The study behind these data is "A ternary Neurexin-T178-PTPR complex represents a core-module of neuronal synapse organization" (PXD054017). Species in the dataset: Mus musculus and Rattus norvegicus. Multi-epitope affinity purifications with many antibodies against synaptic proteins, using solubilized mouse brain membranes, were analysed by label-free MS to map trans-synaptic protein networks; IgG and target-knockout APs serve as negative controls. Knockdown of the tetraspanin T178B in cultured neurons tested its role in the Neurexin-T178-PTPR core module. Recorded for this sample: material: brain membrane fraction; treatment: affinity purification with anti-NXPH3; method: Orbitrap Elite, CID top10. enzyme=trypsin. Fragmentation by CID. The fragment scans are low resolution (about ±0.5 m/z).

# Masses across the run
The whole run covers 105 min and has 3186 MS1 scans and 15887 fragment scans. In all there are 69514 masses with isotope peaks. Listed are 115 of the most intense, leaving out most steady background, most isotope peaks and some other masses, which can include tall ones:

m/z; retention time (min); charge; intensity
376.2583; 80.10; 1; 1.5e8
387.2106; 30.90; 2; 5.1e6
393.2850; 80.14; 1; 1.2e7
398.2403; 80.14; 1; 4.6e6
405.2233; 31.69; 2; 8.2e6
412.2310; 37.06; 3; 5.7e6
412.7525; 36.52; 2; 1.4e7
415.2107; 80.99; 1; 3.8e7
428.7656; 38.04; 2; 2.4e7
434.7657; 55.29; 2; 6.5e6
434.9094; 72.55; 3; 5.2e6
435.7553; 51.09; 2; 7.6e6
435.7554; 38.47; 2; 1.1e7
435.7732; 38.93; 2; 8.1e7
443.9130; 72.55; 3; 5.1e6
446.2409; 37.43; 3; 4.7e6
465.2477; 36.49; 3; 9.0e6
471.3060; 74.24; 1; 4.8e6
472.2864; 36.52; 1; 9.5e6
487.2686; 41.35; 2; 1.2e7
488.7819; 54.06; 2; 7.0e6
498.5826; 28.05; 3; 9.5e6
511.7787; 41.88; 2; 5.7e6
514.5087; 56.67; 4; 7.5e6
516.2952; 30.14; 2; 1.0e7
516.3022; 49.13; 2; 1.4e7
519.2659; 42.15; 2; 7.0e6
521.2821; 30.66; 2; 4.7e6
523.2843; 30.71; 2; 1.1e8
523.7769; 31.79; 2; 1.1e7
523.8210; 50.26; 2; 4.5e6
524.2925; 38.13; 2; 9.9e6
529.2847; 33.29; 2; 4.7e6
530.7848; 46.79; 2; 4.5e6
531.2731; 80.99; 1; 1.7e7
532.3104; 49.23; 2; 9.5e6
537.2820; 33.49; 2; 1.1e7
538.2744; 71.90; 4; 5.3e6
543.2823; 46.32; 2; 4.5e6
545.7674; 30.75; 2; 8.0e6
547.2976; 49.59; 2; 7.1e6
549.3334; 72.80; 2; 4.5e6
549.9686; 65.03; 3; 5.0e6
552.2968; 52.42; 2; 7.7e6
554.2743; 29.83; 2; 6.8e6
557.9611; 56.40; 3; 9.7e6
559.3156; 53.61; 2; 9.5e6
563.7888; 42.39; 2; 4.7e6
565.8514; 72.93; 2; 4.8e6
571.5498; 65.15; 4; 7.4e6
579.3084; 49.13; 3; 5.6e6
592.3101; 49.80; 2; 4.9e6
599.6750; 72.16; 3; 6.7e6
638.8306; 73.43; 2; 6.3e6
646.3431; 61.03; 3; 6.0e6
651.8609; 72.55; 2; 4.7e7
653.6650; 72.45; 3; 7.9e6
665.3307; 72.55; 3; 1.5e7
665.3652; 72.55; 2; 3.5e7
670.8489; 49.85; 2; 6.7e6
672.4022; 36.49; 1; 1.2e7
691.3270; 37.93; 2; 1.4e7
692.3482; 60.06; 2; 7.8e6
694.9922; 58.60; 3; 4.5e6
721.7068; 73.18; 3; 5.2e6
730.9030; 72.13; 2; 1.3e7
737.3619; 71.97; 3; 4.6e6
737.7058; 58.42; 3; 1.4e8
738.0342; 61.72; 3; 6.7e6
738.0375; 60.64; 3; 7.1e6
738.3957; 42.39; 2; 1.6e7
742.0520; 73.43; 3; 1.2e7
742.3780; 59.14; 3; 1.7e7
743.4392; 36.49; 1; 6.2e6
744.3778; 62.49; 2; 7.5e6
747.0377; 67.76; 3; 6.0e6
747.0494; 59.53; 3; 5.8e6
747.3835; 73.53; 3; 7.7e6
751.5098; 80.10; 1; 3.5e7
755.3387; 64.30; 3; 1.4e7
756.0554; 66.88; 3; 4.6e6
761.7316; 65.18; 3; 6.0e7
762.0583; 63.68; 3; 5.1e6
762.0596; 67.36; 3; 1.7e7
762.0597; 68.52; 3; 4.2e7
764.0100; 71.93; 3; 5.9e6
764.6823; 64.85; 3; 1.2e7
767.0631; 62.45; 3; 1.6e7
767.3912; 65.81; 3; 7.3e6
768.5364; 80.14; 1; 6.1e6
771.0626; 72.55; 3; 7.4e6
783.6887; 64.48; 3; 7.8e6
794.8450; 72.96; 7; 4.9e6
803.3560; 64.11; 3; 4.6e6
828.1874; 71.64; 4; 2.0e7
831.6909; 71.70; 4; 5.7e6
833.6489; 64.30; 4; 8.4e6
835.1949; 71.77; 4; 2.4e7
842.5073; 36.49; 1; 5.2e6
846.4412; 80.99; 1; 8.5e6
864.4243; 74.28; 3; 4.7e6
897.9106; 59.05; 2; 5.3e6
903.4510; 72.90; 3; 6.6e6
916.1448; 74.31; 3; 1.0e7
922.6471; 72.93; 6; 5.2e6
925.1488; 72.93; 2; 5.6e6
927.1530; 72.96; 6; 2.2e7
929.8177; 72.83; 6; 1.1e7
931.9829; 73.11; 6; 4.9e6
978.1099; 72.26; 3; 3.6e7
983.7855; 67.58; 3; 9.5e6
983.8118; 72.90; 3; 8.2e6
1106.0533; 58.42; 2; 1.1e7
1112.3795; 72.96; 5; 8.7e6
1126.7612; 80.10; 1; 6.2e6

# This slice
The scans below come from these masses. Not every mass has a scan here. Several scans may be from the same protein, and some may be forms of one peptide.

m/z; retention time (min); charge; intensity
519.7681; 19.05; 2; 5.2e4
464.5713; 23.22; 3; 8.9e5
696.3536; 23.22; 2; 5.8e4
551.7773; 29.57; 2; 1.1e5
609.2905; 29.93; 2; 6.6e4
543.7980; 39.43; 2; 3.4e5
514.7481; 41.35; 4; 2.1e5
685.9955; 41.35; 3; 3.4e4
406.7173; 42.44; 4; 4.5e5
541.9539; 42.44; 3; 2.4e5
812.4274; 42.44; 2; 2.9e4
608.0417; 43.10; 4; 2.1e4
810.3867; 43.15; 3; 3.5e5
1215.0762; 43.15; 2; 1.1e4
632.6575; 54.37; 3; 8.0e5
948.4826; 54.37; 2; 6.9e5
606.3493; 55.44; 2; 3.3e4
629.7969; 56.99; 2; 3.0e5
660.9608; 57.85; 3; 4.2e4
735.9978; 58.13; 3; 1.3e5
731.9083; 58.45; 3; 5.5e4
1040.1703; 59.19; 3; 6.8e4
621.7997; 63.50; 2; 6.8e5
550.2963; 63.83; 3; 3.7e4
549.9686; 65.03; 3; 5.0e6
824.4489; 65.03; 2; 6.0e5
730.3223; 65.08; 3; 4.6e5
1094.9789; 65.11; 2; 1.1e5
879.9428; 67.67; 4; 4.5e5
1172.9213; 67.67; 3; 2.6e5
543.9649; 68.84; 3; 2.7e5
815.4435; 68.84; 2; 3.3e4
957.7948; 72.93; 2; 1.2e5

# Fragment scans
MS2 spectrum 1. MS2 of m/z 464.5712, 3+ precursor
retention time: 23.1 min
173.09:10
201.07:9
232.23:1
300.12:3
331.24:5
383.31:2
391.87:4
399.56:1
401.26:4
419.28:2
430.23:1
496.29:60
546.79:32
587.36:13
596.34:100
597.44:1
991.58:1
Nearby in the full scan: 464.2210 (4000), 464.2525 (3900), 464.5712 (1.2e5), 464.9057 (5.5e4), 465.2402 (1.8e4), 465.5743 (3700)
Marked peaks: 232.23 = y2+; 991.58 = y10+; 496.29 = y10++; 331.24 = y10+++; 546.79 = y11++; 596.34 = y12++; 201.07 = b2+; 300.12 = b3+; 401.26 = b4+; 587.36 = y12-H2O++; 391.87 = y12-H2O+++; 173.09 = a2+
First choice: TVVTPGPAGQHDGR (90%)
Source protein: Gap junction gamma-2 protein (Gjc2, Q8BQU6)

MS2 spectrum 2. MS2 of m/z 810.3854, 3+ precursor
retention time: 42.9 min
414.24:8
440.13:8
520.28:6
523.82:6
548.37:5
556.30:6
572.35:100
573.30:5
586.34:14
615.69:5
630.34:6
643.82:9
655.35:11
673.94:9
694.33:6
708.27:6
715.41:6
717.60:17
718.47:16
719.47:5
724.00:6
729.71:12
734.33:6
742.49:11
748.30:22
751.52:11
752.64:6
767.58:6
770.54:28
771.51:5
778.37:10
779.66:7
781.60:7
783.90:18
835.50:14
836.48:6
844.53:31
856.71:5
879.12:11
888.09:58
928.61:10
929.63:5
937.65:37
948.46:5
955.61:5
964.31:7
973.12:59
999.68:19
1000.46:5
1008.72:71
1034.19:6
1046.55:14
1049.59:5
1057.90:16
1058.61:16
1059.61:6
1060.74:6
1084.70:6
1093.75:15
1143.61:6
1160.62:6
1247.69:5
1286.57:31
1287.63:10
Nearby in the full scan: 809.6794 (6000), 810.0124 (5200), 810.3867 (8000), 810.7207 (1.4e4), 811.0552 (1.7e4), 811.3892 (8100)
Marked peaks: 548.37 = y5+; 718.47 = y7+; 1046.55 = y10+; 523.82 = y10++; 1143.61 = y11+; 572.35 = y11++; 751.52 = y14++; 844.53 = y16++; 888.09 = y17++; 937.65 = y18++; 973.12 = y19++; 1008.72 = y20++; 1057.90 = y21++; 1093.75 = y22++; 729.71 = y22+++; 414.24 = b5+; 556.30 = b7+; 655.35 = b8+; 742.49 = b9+; 1286.57 = b14+; 643.82 = b14++; 1034.19 = b22++; 835.50 = y16-H2O++; 879.12 = y17-H2O++; 999.68 = y20-H2O++; 928.61 = b11+ or y18-H2O++; 719.47 = y7+ M+1; 1287.63 = b14+ M+1
First choice: DGAAVAAVSADRDSPPC[Carbamidomethyl]AGLNATSR (99%)
Source protein: Gap junction gamma-2 protein (Gjc2, Q8BQU6)

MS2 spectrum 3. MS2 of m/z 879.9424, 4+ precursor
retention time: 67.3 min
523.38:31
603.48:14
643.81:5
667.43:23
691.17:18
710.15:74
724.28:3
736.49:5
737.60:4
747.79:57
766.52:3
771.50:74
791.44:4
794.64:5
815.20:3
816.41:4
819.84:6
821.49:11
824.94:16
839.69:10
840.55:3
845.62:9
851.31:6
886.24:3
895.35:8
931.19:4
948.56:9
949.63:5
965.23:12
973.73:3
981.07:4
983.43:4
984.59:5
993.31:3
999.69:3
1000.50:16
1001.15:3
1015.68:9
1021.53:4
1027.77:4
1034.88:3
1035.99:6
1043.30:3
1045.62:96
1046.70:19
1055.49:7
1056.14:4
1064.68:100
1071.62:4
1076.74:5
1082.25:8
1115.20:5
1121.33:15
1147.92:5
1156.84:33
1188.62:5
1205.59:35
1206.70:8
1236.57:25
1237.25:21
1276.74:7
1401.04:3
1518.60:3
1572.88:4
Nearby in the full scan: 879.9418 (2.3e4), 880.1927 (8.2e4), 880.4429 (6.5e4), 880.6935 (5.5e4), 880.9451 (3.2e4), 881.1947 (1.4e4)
Marked peaks: 948.56 = y8+; 1045.62 = y9+; 523.38 = y9++; 1205.59 = y10+; 603.48 = y10++; 1276.74 = y11+; 845.62 = b18++; 965.23 = b21++; 1000.50 = b22++; 1035.99 = b23++; 1064.68 = b24++; 1121.33 = b25++; 1156.84 = b26++; 1236.57 = b27++; 1572.88 = b33++; 1188.62 = y10-NH3+; 949.63 = y8+ M+1; 1046.70 = y9+ M+1; 1206.70 = y10+ M+1
First choice: GASAAGPGPTPRPPPC[Carbamidomethyl]AFPAAAAGLAC[Carbamidomethyl]PPDYSLVVR (90%)
Source protein: Gap junction gamma-2 protein (Gjc2, Q8BQU6)

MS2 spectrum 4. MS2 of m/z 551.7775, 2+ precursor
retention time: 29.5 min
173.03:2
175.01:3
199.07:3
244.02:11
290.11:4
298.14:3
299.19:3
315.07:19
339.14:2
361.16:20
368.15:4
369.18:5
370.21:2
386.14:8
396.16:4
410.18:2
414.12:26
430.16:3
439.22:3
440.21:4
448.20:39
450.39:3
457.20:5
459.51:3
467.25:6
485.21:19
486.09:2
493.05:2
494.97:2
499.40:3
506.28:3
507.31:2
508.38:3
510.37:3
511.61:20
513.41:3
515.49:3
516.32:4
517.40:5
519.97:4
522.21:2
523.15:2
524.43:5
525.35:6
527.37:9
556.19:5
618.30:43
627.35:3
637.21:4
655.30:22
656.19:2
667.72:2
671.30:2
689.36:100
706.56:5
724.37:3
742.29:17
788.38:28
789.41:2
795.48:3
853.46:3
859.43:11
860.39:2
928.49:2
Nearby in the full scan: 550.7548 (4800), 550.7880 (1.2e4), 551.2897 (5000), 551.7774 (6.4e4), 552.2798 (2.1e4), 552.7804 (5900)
Against scan 2, the neutral mass is about 1326.59 Da lighter. Shared peaks include that scan's b5+, b7+, b8+ and b9+.
Marked peaks: 175.01 = y1+; 290.11 = y2+; 361.16 = y3+; 448.20 = y4+; 618.30 = y6+; 689.36 = y7+; 788.38 = y8+; 859.43 = y9+; 173.03 = b2+; 244.02 = b3+; 315.07 = b4+; 414.12 = b5+; 485.21 = b6+; 556.19 = b7+; 655.30 = b8+; 742.29 = b9+; 928.49 = b11+; 671.30 = y7-H2O+; 396.16 = b5-H2O+; 467.25 = b6-H2O+; 637.21 = b8-H2O+; 724.37 = b9-H2O+; 386.14 = a5+; 627.35 = a8+; 486.09 = b6+ M+1; 656.19 = b8+ M+1; 789.41 = y8+ M+1; 860.39 = y9+ M+1
First choice: DGAAVAAVSADR (99%)
Source protein: Gap junction gamma-2 protein (Gjc2, Q8BQU6)

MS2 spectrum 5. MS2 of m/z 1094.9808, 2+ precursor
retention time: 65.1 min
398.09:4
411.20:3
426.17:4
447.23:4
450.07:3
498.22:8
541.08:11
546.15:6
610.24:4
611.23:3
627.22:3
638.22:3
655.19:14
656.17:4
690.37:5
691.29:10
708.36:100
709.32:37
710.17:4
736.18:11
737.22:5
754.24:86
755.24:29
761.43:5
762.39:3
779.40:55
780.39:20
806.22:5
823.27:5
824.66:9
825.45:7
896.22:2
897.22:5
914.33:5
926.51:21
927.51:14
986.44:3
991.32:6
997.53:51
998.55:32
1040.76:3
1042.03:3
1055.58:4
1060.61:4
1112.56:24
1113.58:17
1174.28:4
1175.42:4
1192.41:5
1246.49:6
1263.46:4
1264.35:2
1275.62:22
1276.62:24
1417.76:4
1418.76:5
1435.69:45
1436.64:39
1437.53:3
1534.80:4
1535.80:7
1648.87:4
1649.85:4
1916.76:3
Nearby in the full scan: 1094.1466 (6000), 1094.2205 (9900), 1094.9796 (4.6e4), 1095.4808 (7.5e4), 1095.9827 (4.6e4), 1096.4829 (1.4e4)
Marked peaks: 411.20 = y3+; 498.22 = y4+; 708.36 = y6+; 779.40 = y7+; 926.51 = y8+; 997.53 = y9+; 1112.56 = y10+; 1275.62 = y11+; 1435.69 = y12+; 1534.80 = y13+; 1648.87 = y14+; 824.66 = y14++; 426.17 = b4+; 541.08 = b5+; 655.19 = b6+; 754.24 = b7+; 914.33 = b8+; 1192.41 = b10+; 1263.46 = b11+; 690.37 = y6-H2O+; 691.29 = y6-NH3+; 761.43 = y7-H2O+; 1417.76 = y12-H2O+; 1418.76 = y12-NH3+; 736.18 = b7-H2O+; 896.22 = b8-H2O+; 897.22 = b8-NH3+; 1174.28 = b10-H2O+; 1246.49 = b11-NH3+; 398.09 = a4+; 627.22 = a6+; 656.17 = b6+ M+1; 709.32 = y6+ M+1; 755.24 = b7+ M+1; 780.39 = y7+ M+1; 927.51 = y8+ M+1; 998.55 = y9+ M+1; 1113.58 = y10+ M+1; 1264.35 = b11+ M+1; 1436.64 = y12+ M+1; 1649.85 = y14+ M+1
First choice: [Gln->pyro-Glu]-QPGC[Carbamidomethyl]DNVC[Carbamidomethyl]YDAFAPLSHVR (99%)
Source protein: Gap junction gamma-2 protein (Gjc2, Q8BQU6)

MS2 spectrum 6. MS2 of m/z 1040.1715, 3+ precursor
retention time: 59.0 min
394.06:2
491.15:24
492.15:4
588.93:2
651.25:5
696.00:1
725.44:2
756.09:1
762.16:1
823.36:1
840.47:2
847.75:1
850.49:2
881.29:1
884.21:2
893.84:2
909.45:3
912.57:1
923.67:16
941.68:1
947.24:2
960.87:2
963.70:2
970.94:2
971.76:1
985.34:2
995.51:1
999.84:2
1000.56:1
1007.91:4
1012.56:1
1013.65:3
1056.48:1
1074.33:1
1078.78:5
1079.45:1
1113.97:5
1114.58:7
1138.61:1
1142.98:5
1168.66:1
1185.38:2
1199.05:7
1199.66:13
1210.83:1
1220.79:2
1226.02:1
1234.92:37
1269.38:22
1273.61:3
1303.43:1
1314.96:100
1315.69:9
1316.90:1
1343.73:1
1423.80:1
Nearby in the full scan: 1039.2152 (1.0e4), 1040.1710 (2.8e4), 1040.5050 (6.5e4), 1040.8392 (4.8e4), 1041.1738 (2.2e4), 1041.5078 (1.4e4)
Marked peaks: 491.15 = y4+; 651.25 = y5+; 1007.91 = b21++; 1078.78 = b23++; 1113.97 = b24++; 1142.98 = b25++; 1199.05 = b26++; 1234.92 = b27++; 1314.96 = b28++; 909.45 = b29+++; 923.67 = b19++ or b11+; 492.15 = y4+ M+1
First choice: RGASAAGPGPTPRPPPC[Carbamidomethyl]AFPAAAAGLAC[Carbamidomethyl]PPDY (90%)
Source protein: Gap junction gamma-2 protein (Gjc2, Q8BQU6)

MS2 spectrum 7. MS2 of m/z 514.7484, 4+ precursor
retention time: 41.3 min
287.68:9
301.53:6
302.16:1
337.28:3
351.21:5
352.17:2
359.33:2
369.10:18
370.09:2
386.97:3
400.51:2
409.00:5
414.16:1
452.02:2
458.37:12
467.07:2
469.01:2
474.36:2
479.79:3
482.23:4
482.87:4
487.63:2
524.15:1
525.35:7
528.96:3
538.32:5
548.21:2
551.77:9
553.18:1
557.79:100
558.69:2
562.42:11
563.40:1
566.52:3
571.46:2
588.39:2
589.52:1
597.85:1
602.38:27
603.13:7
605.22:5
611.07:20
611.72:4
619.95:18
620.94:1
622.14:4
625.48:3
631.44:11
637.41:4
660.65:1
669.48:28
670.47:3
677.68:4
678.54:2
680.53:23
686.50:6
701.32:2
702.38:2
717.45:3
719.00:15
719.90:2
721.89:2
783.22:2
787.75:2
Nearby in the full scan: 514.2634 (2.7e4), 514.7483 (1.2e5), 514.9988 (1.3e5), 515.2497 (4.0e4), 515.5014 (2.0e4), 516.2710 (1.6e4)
Marked peaks: 482.23 = y8++; 562.42 = y9++; 669.48 = y11++; 557.79 = y14+++; 482.87 = b4+; 458.37 = b8-H2O++ or b8-NH3++; 619.95 = b5+ or y10++; 719.00 = b6+ or y12++
First choice: QPC[Carbamidomethyl]PHVVDC[Carbamidomethyl]FVSRPTEK (99%)
Source protein: Gap junction gamma-2 protein (Gjc2, Q8BQU6)

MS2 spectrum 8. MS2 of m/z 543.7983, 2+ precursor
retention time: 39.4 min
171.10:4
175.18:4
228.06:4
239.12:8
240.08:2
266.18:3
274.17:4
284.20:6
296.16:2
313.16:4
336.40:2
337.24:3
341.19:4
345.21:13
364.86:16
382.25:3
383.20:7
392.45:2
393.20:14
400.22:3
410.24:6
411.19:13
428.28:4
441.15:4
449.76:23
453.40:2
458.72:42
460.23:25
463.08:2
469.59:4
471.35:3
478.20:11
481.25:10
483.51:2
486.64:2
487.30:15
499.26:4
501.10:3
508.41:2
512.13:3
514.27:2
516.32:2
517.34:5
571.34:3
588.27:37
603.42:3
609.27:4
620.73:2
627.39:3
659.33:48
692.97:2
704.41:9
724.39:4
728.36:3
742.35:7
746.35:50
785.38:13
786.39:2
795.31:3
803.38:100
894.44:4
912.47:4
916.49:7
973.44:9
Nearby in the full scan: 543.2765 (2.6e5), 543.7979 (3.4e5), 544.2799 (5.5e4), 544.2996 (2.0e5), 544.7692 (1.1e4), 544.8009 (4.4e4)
Marked peaks: 175.18 = y1+; 274.17 = y2+; 345.21 = y3+; 460.23 = y4+; 588.27 = y5+; 659.33 = y6+; 746.35 = y7+; 803.38 = y8+; 916.49 = y9+; 458.72 = y9++; 973.44 = y10+; 487.30 = y10++; 171.10 = b2+; 284.20 = b3+; 341.19 = b4+; 428.28 = b5+; 499.26 = b6+; 627.39 = b7+; 742.35 = b8+; 912.47 = b10+; 571.34 = y5-NH3+; 728.36 = y7-H2O+; 364.86 = y7-H2O++; 393.20 = y8-H2O++; 449.76 = y9-H2O++; 478.20 = y10-H2O++; 266.18 = b3-H2O+; 410.24 = b5-H2O+; 411.19 = b5-NH3+; 481.25 = b6-H2O+; 609.27 = b7-H2O+; 724.39 = b8-H2O+; 795.31 = b9-H2O+; 894.44 = b10-H2O+; 313.16 = a4+; 400.22 = a5+; 785.38 = y8-H2O+ or a9+
First choice: LGLGSAQDAVR (99%)
Source protein: Gap junction gamma-2 protein (Gjc2, Q8BQU6)

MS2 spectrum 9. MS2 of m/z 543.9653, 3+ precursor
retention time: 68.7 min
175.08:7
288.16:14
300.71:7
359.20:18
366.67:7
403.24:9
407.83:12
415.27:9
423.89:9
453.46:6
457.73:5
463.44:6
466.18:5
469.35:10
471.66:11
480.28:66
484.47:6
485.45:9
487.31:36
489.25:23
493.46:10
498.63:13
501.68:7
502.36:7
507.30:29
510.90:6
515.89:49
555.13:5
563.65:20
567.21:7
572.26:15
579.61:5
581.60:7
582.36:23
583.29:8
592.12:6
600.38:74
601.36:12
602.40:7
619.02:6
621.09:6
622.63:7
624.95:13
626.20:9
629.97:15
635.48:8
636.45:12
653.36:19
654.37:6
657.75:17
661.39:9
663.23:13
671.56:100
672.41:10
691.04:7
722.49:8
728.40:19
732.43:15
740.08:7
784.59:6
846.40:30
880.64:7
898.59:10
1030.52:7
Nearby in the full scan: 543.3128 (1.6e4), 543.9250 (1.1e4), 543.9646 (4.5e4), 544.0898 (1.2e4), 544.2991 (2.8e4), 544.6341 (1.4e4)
Marked peaks: 175.08 = y1+; 359.20 = y3+; 487.31 = y4+; 600.38 = y5+; 300.71 = y5++; 671.56 = y6+; 784.59 = y7+; 898.59 = y8+; 485.45 = y9++; 661.39 = b6+; 732.43 = b7+; 366.67 = b7++; 846.40 = b8+; 423.89 = b8++; 480.28 = b9++; 1030.52 = b10+; 515.89 = b10++; 572.26 = b11++; 636.45 = b12++; 728.40 = b14++; 469.35 = y4-H2O+; 582.36 = y5-H2O+; 653.36 = y6-H2O+; 288.16 = y2+ or b3-H2O+; 663.23 = y12++ or b13-H2O++; 583.29 = y5-H2O+ M+1; 601.36 = y5+ M+1; 672.41 = y6+ M+1
First choice: AHD[Dehydrated]QNLANLALQALR (85%); or none of these (15%)
Source protein: Gap junction gamma-2 protein (Gjc2, Q8BQU6)

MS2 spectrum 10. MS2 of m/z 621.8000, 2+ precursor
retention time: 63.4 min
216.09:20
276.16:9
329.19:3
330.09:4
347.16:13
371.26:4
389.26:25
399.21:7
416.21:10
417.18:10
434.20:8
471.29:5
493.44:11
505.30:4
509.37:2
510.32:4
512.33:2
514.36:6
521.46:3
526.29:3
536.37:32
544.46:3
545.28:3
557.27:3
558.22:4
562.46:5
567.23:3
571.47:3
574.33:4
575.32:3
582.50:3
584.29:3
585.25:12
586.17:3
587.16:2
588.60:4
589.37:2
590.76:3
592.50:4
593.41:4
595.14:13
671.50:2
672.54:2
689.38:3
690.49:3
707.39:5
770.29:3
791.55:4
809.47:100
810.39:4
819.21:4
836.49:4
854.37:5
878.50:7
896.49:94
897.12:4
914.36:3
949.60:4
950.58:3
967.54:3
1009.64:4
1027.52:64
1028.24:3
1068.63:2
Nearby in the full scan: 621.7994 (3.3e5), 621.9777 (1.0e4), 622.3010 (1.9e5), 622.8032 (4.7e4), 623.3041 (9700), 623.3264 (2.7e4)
Marked peaks: 276.16 = y2+; 389.26 = y3+; 536.37 = y4+; 809.47 = y6+; 896.49 = y7+; 1027.52 = y8+; 216.09 = b2+; 347.16 = b3+; 434.20 = b4+; 707.39 = b6+; 854.37 = b7+; 967.54 = b8+; 1068.63 = b9+; 371.26 = y3-H2O+; 878.50 = y7-H2O+; 329.19 = b3-H2O+; 330.09 = b3-NH3+; 416.21 = b4-H2O+; 417.18 = b4-NH3+; 689.38 = b6-H2O+; 810.39 = y6+ M+1
First choice: TNMSWSFLTR (99%)
Source protein: Gap junction gamma-2 protein (Gjc2, Q8BQU6)

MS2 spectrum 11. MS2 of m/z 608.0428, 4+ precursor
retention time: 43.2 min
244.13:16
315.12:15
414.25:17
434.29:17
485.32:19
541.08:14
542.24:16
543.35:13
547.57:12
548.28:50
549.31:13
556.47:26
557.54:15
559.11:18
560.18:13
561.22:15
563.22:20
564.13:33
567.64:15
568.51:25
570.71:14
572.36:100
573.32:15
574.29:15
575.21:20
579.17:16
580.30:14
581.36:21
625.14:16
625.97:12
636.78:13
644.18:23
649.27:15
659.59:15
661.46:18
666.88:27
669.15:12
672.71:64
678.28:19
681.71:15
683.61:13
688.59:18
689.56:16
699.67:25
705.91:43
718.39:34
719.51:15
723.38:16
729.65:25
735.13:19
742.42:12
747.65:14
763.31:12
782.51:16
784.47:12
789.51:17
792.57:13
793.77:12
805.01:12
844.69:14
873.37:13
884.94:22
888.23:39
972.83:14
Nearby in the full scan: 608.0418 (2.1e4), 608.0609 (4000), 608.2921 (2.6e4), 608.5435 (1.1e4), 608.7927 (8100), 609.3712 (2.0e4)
Same neutral mass as scan 2, in a different charge state and at about the same time. Shared peaks include that scan's b5+, b9+, y5+, y7+, y11++, y16++ and y17++.
Marked peaks: 434.29 = y4+; 548.28 = y5+; 661.46 = y6+; 718.39 = y7+; 789.51 = y8+; 572.36 = y11++; 844.69 = y16++; 888.23 = y17++; 705.91 = y21+++; 244.13 = b3+; 315.12 = b4+; 414.25 = b5+; 485.32 = b6+; 742.42 = b9+; 884.94 = b19++; 549.31 = y5+ M+1; 719.51 = y7+ M+1
First choice: DGAAVAAVSADRDSPPC[Carbamidomethyl]AGLNATSR (99%)
Source protein: Gap junction gamma-2 protein (Gjc2, Q8BQU6)

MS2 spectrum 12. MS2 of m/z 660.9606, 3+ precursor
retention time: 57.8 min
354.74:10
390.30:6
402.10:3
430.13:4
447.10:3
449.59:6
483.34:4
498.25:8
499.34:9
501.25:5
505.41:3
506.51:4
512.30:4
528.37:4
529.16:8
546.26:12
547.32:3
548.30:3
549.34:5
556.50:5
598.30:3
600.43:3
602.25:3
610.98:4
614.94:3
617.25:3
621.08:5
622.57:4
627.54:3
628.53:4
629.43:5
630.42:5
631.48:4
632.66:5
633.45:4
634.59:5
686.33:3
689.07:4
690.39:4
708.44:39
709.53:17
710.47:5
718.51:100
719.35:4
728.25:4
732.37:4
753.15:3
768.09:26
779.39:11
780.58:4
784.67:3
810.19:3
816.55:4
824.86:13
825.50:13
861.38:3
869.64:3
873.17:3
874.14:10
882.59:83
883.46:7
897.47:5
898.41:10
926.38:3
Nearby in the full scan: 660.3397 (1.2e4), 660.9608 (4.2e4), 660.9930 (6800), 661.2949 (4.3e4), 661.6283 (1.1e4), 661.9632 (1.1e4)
Relative to scan 5, this peptide measures about 208.09 Da lighter. Shared peaks include scan 5's y4+, y6+, y7+ and y14++. Moved by the same mass: scan 5's b6+ to 447.10 (b4+ here), b7+ to 546.26 (b5+ here).
Marked peaks: 498.25 = y4+; 708.44 = y6+; 354.74 = y6++; 779.39 = y7+; 499.34 = y9++; 718.51 = y12++; 768.09 = y13++; 824.86 = y14++; 882.59 = y15++; 447.10 = b4+; 546.26 = b5+; 547.32 = b5+ M+1; 709.53 = y6+ M+1; 780.58 = y7+ M+1
First choice: GC[Carbamidomethyl]DNVC[Carbamidomethyl]YDAFAPLSHVR (99%)
Source protein: Gap junction gamma-2 protein (Gjc2, Q8BQU6)

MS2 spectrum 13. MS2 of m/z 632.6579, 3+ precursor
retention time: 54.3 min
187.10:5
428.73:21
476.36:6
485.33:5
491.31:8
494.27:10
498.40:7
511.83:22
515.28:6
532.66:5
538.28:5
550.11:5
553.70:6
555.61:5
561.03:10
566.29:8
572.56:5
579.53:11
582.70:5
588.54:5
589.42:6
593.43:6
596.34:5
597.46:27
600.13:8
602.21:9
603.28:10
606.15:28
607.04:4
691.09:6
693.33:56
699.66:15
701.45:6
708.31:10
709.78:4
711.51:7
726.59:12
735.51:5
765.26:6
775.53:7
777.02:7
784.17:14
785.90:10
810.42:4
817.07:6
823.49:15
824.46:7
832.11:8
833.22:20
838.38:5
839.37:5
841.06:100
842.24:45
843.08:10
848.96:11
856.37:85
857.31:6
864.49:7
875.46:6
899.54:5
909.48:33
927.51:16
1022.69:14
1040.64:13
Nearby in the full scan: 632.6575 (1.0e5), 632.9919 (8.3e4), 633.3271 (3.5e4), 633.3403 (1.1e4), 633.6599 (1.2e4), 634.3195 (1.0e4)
Marked peaks: 491.31 = y4+; 606.15 = y5+; 693.33 = y6+; 856.37 = y7+; 428.73 = y7++; 485.33 = y8++; 699.66 = y13++; 735.51 = y14++; 785.90 = y15++; 498.40 = b5+; 597.46 = b6+; 711.51 = b8+; 927.51 = b10+; 1040.64 = b11+; 602.21 = b12++; 832.11 = b16++; 875.46 = b17++; 838.38 = y7-H2O+; 726.59 = y14-H2O++; 909.48 = b10-H2O+; 1022.69 = b11-H2O+; 511.83 = b11-H2O++; 607.04 = y5+ M+1; 857.31 = y7+ M+1
First choice: IVLTAVGGESIYSDEQSK (99%)
Source protein: Gap junction gamma-2 protein (Gjc2, Q8BQU6)

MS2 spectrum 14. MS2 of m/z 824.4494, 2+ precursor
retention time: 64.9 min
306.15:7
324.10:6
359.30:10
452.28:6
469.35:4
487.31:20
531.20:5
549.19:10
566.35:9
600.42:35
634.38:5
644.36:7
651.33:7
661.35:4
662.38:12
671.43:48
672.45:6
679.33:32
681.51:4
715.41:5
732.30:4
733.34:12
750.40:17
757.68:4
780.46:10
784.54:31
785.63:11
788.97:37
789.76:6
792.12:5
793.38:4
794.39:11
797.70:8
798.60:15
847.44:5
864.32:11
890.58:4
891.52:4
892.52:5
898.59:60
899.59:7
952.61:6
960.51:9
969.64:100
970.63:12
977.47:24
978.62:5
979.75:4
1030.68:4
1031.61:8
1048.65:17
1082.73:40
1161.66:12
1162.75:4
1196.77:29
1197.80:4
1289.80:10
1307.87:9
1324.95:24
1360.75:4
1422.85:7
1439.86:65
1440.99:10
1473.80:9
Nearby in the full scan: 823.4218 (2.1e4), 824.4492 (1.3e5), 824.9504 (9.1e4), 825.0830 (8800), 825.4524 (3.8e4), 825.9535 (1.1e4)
Compared with scan 9, the neutral mass is about 18.01 Da heavier. Shared peaks include that scan's y3+, y4+, y5+, y6+, y7+ and y8+. Shifted by that mass: scan 9's b6+ to 679.33, b7+ to 750.40, b8+ to 864.32, b10+ to 1048.65.
Marked peaks: 359.30 = y3+; 487.31 = y4+; 600.42 = y5+; 671.43 = y6+; 784.54 = y7+; 898.59 = y8+; 969.64 = y9+; 1082.73 = y10+; 1196.77 = y11+; 1324.95 = y12+; 1439.86 = y13+; 788.97 = y14++; 324.10 = b3+; 452.28 = b4+; 566.35 = b5+; 679.33 = b6+; 750.40 = b7+; 864.32 = b8+; 977.47 = b9+; 1048.65 = b10+; 1161.66 = b11+; 1289.80 = b12+; 1360.75 = b13+; 1473.80 = b14+; 469.35 = y4-H2O+; 952.61 = y9-NH3+; 1307.87 = y12-NH3+; 1422.85 = y13-NH3+; 306.15 = b3-H2O+; 549.19 = b5-NH3+; 661.35 = b6-H2O+; 662.38 = b6-NH3+; 732.30 = b7-H2O+; 733.34 = b7-NH3+; 847.44 = b8-NH3+; 960.51 = b9-NH3+; 1030.68 = b10-H2O+; 1031.61 = b10-NH3+; 651.33 = a6+; 672.45 = y6+ M+1; 785.63 = y7+ M+1; 899.59 = y8+ M+1; 970.63 = y9+ M+1; 978.62 = b9+ M+1; 1162.75 = b11+ M+1; 1197.80 = y11+ M+1; 1440.99 = y13+ M+1
First choice: AHDQNLANLALQALR (99%)
Source protein: Gap junction gamma-2 protein (Gjc2, Q8BQU6)

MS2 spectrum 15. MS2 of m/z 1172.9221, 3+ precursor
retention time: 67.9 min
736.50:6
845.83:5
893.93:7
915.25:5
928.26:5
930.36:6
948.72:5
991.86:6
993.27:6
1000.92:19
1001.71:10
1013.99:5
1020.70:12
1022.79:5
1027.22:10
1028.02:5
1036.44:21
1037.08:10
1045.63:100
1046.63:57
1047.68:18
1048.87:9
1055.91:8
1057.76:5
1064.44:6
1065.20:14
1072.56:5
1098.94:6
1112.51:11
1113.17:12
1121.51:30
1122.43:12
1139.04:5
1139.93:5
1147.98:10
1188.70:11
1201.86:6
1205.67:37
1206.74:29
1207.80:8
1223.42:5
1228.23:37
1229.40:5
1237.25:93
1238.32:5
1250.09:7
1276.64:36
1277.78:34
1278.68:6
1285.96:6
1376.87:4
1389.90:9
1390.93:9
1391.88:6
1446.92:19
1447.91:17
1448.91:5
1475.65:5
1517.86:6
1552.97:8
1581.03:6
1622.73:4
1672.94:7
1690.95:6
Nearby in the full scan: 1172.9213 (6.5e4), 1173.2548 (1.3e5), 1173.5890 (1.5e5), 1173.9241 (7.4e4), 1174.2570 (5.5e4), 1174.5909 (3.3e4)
The same neutral mass as scan 3, in a different charge state. Recurring here: that scan's b22++, b23++, b25++, y8+, y9+, y10+ and y11+.
Marked peaks: 948.72 = y8+; 1045.63 = y9+; 1205.67 = y10+; 1276.64 = y11+; 1389.90 = y12+; 1446.92 = y13+; 1517.86 = y14+; 1020.70 = b12+; 1000.92 = b22++; 1036.44 = b23++; 1121.51 = b25++; 1188.70 = y10-NH3+; 1672.94 = b18-NH3+; 1027.22 = b23-H2O++; 1046.63 = y9+ M+1; 1206.74 = y10+ M+1; 1277.78 = y11+ M+1; 1390.93 = y12+ M+1; 1447.91 = y13+ M+1
First choice: GASAAGPGPTPRPPPC[Carbamidomethyl]AFPAAAAGLAC[Carbamidomethyl]PPDYSLVVR (90%)
Source protein: Gap junction gamma-2 protein (Gjc2, Q8BQU6)

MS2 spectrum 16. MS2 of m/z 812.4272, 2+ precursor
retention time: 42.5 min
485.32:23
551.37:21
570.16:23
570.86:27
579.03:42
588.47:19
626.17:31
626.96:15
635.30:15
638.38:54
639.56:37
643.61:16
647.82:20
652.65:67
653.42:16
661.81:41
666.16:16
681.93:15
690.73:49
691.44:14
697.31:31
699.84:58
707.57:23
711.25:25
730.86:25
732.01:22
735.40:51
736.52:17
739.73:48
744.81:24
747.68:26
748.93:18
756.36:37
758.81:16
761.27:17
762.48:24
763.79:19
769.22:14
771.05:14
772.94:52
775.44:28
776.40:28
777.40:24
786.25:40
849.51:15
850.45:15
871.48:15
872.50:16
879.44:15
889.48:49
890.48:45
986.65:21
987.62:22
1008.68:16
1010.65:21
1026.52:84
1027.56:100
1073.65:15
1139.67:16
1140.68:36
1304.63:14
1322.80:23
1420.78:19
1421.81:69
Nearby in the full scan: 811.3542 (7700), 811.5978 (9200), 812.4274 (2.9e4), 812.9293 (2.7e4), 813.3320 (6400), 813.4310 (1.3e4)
Marked peaks: 551.37 = y5+; 638.38 = y6+; 775.44 = y7+; 889.48 = y8+; 1026.52 = y9+; 1139.67 = y10+; 699.84 = y12++; 756.36 = y13++; 485.32 = b4+; 735.40 = b6+; 849.51 = b7+; 986.65 = b8+; 1073.65 = b9+; 1420.78 = b12+; 871.48 = y8-H2O+; 1304.63 = b11-NH3+; 736.52 = b6+ M+1
First choice: LLEEIHNHSTFVGK (99%)
Source protein: Gap junction gamma-2 protein (Gjc2, Q8BQU6) (or a close relative)

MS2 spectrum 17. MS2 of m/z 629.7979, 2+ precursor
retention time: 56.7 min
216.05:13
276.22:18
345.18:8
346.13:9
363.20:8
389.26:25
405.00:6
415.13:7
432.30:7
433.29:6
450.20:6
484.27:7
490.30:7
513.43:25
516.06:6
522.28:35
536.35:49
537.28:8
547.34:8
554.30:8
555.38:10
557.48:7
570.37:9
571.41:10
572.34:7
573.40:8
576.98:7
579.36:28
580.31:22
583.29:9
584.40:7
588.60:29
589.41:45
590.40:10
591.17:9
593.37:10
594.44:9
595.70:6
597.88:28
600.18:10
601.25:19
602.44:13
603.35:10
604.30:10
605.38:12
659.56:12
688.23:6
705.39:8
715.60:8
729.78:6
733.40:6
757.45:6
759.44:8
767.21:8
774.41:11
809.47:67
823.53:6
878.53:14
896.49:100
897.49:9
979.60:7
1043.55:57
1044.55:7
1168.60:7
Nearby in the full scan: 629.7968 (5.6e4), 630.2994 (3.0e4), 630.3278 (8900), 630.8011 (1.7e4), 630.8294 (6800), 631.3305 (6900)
Against scan 10, the neutral mass is about 16.00 Da heavier. Recurring here: scan 10's b2+, y2+, y3+, y4+, y6+ and y7+. Shifted by that mass: scan 10's b3+ to 363.20, b4+ to 450.20, y8+ to 1043.55.
Marked peaks: 276.22 = y2+; 389.26 = y3+; 536.35 = y4+; 809.47 = y6+; 896.49 = y7+; 1043.55 = y8+; 522.28 = y8++; 579.36 = y9++; 216.05 = b2+; 363.20 = b3+; 450.20 = b4+; 605.38 = y5-H2O+; 878.53 = y7-H2O+; 513.43 = y8-H2O++; 345.18 = b3-H2O+; 346.13 = b3-NH3+; 432.30 = b4-H2O+; 705.39 = b6-H2O+; 537.28 = y4+ M+1; 897.49 = y7+ M+1; 1044.55 = y8+ M+1
First choice: TNM[Oxidation]SWSFLTR (99%)
Source protein: Gap junction gamma-2 protein (Gjc2, Q8BQU6)

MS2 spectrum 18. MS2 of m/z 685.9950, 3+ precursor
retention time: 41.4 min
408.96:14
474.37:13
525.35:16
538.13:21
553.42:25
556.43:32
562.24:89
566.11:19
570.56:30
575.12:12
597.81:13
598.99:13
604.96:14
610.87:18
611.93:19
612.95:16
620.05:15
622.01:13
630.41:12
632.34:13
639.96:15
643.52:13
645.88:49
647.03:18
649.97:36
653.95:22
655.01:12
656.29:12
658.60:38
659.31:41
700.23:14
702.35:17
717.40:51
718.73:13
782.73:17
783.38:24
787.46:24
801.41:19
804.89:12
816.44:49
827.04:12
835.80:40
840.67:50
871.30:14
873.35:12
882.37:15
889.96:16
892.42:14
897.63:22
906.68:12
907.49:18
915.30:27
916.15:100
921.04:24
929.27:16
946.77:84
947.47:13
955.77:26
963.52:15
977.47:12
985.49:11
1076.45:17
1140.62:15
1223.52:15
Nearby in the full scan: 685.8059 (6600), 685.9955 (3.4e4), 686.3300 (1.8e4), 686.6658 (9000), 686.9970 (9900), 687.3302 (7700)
Marked peaks: 474.37 = y4+; 630.41 = y5+; 717.40 = y6+; 816.44 = y7+; 963.52 = y8+; 562.24 = y9++; 718.73 = y12++; 787.46 = y13++; 835.80 = y14++; 916.15 = y15++; 643.52 = y16+++; 840.67 = b14++; 702.35 = b6-NH3+; 801.41 = b7-NH3+; 955.77 = b16++ or y16-H2O++
First choice: QPC[Carbamidomethyl]PHVVDC[Carbamidomethyl]FVSRPTEK (99%)
Source protein: Gap junction gamma-2 protein (Gjc2, Q8BQU6)

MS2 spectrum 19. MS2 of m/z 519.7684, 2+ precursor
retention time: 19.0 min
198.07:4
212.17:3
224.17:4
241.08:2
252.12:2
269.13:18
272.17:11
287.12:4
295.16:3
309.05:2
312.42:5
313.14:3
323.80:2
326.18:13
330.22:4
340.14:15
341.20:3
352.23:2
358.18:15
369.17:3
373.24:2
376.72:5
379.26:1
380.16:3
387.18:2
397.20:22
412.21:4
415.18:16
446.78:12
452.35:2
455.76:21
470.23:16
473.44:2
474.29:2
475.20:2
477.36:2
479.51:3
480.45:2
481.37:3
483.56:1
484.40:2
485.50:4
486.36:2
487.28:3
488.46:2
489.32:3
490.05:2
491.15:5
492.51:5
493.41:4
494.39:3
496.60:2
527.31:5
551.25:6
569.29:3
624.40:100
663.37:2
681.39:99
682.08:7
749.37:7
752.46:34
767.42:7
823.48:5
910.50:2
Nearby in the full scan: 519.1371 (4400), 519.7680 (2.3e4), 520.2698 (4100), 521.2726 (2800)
Marked peaks: 272.17 = y2+; 373.24 = y3+; 470.23 = y4+; 527.31 = y5+; 624.40 = y6+; 681.39 = y7+; 752.46 = y8+; 376.72 = y8++; 823.48 = y9+; 412.21 = y9++; 455.76 = y10++; 287.12 = b4+; 358.18 = b5+; 415.18 = b6+; 569.29 = b8+; 767.42 = b10+; 663.37 = y7-H2O+; 446.78 = y10-H2O++; 198.07 = b3-H2O+; 269.13 = b4-H2O+; 340.14 = b5-H2O+; 397.20 = b6-H2O+; 551.25 = b8-H2O+; 749.37 = b10-H2O+; 330.22 = a5+; 387.18 = a6+
First choice: GASAAGPGPTPR (99%)
Source protein: Gap junction gamma-2 protein (Gjc2, Q8BQU6)

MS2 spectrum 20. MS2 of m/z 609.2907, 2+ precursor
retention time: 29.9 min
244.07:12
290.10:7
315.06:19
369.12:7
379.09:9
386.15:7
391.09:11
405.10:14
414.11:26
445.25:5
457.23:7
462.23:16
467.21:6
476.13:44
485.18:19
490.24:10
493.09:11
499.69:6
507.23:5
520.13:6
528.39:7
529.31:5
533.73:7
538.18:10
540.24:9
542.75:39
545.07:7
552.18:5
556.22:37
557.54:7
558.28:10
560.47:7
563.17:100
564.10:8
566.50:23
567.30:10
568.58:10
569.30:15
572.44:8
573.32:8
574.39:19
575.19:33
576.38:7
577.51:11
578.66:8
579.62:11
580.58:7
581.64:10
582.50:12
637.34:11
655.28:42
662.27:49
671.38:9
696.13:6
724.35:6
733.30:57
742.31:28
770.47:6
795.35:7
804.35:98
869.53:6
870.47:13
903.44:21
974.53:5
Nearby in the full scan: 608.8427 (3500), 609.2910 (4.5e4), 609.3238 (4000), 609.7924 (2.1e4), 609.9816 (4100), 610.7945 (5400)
Against scan 4, the neutral mass is about 115.03 Da heavier. The peaks in common include scan 4's b3+, b4+, b5+, b6+, b7+, b8+ and b9+. Moved by the same mass: that scan's y1+ to 290.10 (y2+ here), y2+ to 405.10 (y3+ here), y3+ to 476.13 (y4+ here), y4+ to 563.17 (y5+ here), y6+ to 733.30 (y7+ here).
Marked peaks: 290.10 = y2+; 405.10 = y3+; 476.13 = y4+; 563.17 = y5+; 662.27 = y6+; 733.30 = y7+; 804.35 = y8+; 903.44 = y9+; 974.53 = y10+; 244.07 = b3+; 315.06 = b4+; 414.11 = b5+; 485.18 = b6+; 556.22 = b7+; 655.28 = b8+; 742.31 = b9+; 467.21 = b6-H2O+; 538.18 = b7-H2O+; 637.34 = b8-H2O+; 724.35 = b9-H2O+; 795.35 = b10-H2O+; 386.15 = a5+; 457.23 = a6+; 542.75 = b12++ or y12-H2O++; 564.10 = y5+ M+1
First choice: DGAAVAAVSADRD (99%)
Source protein: Gap junction gamma-2 protein (Gjc2, Q8BQU6)

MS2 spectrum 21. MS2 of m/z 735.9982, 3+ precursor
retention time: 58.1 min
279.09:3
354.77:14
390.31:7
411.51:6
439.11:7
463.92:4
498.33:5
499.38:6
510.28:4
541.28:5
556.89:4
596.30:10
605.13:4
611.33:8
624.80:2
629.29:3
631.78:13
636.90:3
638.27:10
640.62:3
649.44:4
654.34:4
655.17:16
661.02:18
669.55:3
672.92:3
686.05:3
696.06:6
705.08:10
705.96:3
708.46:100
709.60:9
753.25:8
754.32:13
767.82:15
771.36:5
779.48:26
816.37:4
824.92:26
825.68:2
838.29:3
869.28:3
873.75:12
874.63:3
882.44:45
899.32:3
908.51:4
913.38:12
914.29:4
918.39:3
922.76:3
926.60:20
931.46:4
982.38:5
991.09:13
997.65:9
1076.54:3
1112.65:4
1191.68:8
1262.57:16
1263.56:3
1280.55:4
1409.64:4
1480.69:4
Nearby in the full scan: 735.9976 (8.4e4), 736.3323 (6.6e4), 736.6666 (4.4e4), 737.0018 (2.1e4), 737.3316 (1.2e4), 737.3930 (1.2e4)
Against scan 5, the neutral mass is about 17.03 Da heavier. Recurring here: scan 5's y4+, y6+, y7+, y8+, y9+, y10+ and y14++. Shifted by that mass: scan 5's b7+ to 771.36, b8+ to 931.46, b11+ to 1280.55.
Marked peaks: 498.33 = y4+; 611.33 = y5+; 708.46 = y6+; 354.77 = y6++; 779.48 = y7+; 390.31 = y7++; 926.60 = y8+; 463.92 = y8++; 997.65 = y9+; 499.38 = y9++; 1112.65 = y10+; 556.89 = y10++; 638.27 = y11++; 767.82 = y13++; 824.92 = y14++; 882.44 = y15++; 991.09 = y17++; 661.02 = y17+++; 771.36 = b7+; 931.46 = b8+; 1280.55 = b11+; 908.51 = y8-H2O+; 541.28 = b5-NH3+; 654.34 = b6-H2O+; 753.25 = b7-H2O+; 754.32 = b7-NH3+; 913.38 = b8-H2O+; 596.30 = b10-H2O++; 1262.57 = b11-H2O+; 631.78 = b11-H2O++; 1409.64 = b12-H2O+; 1480.69 = b13-H2O+; 655.17 = b6-NH3+ or y17-H2O+++; 709.60 = y6+ M+1; 1263.56 = b11-H2O+ M+1
First choice: QPGC[Carbamidomethyl]DNVC[Carbamidomethyl]YDAFAPLSHVR (99%)
Source protein: Gap junction gamma-2 protein (Gjc2, Q8BQU6)

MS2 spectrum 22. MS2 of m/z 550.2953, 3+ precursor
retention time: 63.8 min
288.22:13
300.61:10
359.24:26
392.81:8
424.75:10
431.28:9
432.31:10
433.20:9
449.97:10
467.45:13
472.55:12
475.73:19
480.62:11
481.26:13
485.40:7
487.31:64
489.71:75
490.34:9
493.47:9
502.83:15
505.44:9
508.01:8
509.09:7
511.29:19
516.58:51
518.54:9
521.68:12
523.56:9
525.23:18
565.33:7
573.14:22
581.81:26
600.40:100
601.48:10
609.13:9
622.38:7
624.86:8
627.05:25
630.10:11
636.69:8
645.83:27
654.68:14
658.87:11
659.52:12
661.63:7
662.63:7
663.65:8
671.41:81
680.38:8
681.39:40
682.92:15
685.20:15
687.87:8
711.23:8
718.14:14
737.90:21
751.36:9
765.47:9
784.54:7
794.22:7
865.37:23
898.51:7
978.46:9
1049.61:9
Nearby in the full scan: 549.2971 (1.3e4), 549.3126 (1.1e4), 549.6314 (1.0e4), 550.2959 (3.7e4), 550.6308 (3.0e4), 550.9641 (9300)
Relative to scan 14, the neutral mass is about 0.98 Da heavier. The peaks in common include scan 14's y3+, y4+, y5+, y6+, y7+ and y8+.
Marked peaks: 288.22 = y2+; 359.24 = y3+; 487.31 = y4+; 600.40 = y5+; 671.41 = y6+; 784.54 = y7+; 392.81 = y7++; 898.51 = y8+; 449.97 = y8++; 485.40 = y9++; 663.65 = y12++; 680.38 = b6+; 751.36 = b7+; 865.37 = b8+; 978.46 = b9+; 489.71 = b9++; 1049.61 = b10+; 525.23 = b10++; 581.81 = b11++; 645.83 = b12++; 681.39 = b13++; 737.90 = b14++; 601.48 = y5+ M+1
First choice: AHDQN[Deamidated]LANLALQALR (80%); or AHDQ[Deamidated]NLANLALQALR (20%)
The peaks do not settle the modification site.
Source protein: Gap junction gamma-2 protein (Gjc2, Q8BQU6)

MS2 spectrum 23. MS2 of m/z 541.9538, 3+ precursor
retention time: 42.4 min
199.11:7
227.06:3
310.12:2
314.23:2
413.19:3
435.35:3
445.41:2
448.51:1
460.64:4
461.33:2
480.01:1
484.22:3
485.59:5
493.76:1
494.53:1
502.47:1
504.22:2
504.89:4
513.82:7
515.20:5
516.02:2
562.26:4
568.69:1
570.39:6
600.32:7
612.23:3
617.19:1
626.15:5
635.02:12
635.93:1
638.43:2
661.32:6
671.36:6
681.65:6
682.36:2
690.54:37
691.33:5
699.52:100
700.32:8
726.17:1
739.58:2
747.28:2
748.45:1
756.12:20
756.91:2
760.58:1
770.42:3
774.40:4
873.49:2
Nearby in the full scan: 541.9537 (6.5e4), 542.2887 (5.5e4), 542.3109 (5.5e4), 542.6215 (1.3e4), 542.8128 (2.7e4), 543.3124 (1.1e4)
Marked peaks: 445.41 = y8++; 513.82 = y9++; 635.02 = y11++; 699.52 = y12++; 756.12 = y13++; 227.06 = b2+; 661.32 = b11++; 690.54 = y12-H2O++; 199.11 = a2+
First choice: LLEEIHNHSTFVGK (99%)
Source protein: Gap junction gamma-2 protein (Gjc2, Q8BQU6) (or a close relative)

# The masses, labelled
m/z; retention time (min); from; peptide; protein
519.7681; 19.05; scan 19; GASAAGPGPTPR; Gjc2
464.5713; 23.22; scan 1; TVVTPGPAGQHDGR; Gjc2
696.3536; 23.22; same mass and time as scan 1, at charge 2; TVVTPGPAGQHDGR; Gjc2
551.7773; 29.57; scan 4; DGAAVAAVSADR; Gjc2
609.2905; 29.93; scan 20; DGAAVAAVSADRD; Gjc2
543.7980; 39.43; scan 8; LGLGSAQDAVR; Gjc2
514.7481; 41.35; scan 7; QPC[Carbamidomethyl]PHVVDC[Carbamidomethyl]FVSRPTEK; Gjc2
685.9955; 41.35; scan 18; QPC[Carbamidomethyl]PHVVDC[Carbamidomethyl]FVSRPTEK; Gjc2
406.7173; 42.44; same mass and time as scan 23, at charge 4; LLEEIHNHSTFVGK; Gjc2 (or a close relative)
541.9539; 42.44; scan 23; LLEEIHNHSTFVGK; Gjc2 (or a close relative)
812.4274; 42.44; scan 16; LLEEIHNHSTFVGK; Gjc2 (or a close relative)
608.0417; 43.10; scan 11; DGAAVAAVSADRDSPPC[Carbamidomethyl]AGLNATSR; Gjc2
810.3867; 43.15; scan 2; DGAAVAAVSADRDSPPC[Carbamidomethyl]AGLNATSR; Gjc2
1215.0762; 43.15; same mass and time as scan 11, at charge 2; DGAAVAAVSADRDSPPC[Carbamidomethyl]AGLNATSR; Gjc2
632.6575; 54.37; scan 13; IVLTAVGGESIYSDEQSK; Gjc2
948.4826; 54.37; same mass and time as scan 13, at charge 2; IVLTAVGGESIYSDEQSK; Gjc2
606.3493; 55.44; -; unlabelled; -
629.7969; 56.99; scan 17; TNM[Oxidation]SWSFLTR; Gjc2
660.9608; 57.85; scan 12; GC[Carbamidomethyl]DNVC[Carbamidomethyl]YDAFAPLSHVR; Gjc2
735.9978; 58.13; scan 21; QPGC[Carbamidomethyl]DNVC[Carbamidomethyl]YDAFAPLSHVR; Gjc2
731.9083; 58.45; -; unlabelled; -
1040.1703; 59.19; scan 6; RGASAAGPGPTPRPPPC[Carbamidomethyl]AFPAAAAGLAC[Carbamidomethyl]PPDY; Gjc2
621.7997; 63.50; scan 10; TNMSWSFLTR; Gjc2
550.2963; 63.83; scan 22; AHDQN[Deamidated]LANLALQALR (site uncertain); Gjc2
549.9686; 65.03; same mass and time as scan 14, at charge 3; AHDQNLANLALQALR; Gjc2
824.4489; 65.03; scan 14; AHDQNLANLALQALR; Gjc2
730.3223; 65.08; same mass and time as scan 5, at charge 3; [Gln->pyro-Glu]-QPGC[Carbamidomethyl]DNVC[Carbamidomethyl]YDAFAPLSHVR; Gjc2
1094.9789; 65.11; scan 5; [Gln->pyro-Glu]-QPGC[Carbamidomethyl]DNVC[Carbamidomethyl]YDAFAPLSHVR; Gjc2
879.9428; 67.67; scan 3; GASAAGPGPTPRPPPC[Carbamidomethyl]AFPAAAAGLAC[Carbamidomethyl]PPDYSLVVR; Gjc2
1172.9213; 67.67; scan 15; GASAAGPGPTPRPPPC[Carbamidomethyl]AFPAAAAGLAC[Carbamidomethyl]PPDYSLVVR; Gjc2
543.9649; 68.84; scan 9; AHD[Dehydrated]QNLANLALQALR; Gjc2
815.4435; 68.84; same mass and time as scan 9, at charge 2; AHD[Dehydrated]QNLANLALQALR; Gjc2
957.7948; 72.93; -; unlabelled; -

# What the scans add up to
- Scans 1, 2, 3, 4, 5, 6, 7, 8, 9, 10, 11, 12, 13, 14, 15, 16, 17, 18, 19, 20, 21, 22 and 23: 15 peptides of Gap junction gamma-2 protein (Gjc2, Q8BQU6). These scans cover residues 2-25, 36-53, 60-78, 187-200, 247-263, 288-298, 301-337 and 344-383 of its 440 residues. 1 of the peptides could also come from a close relative.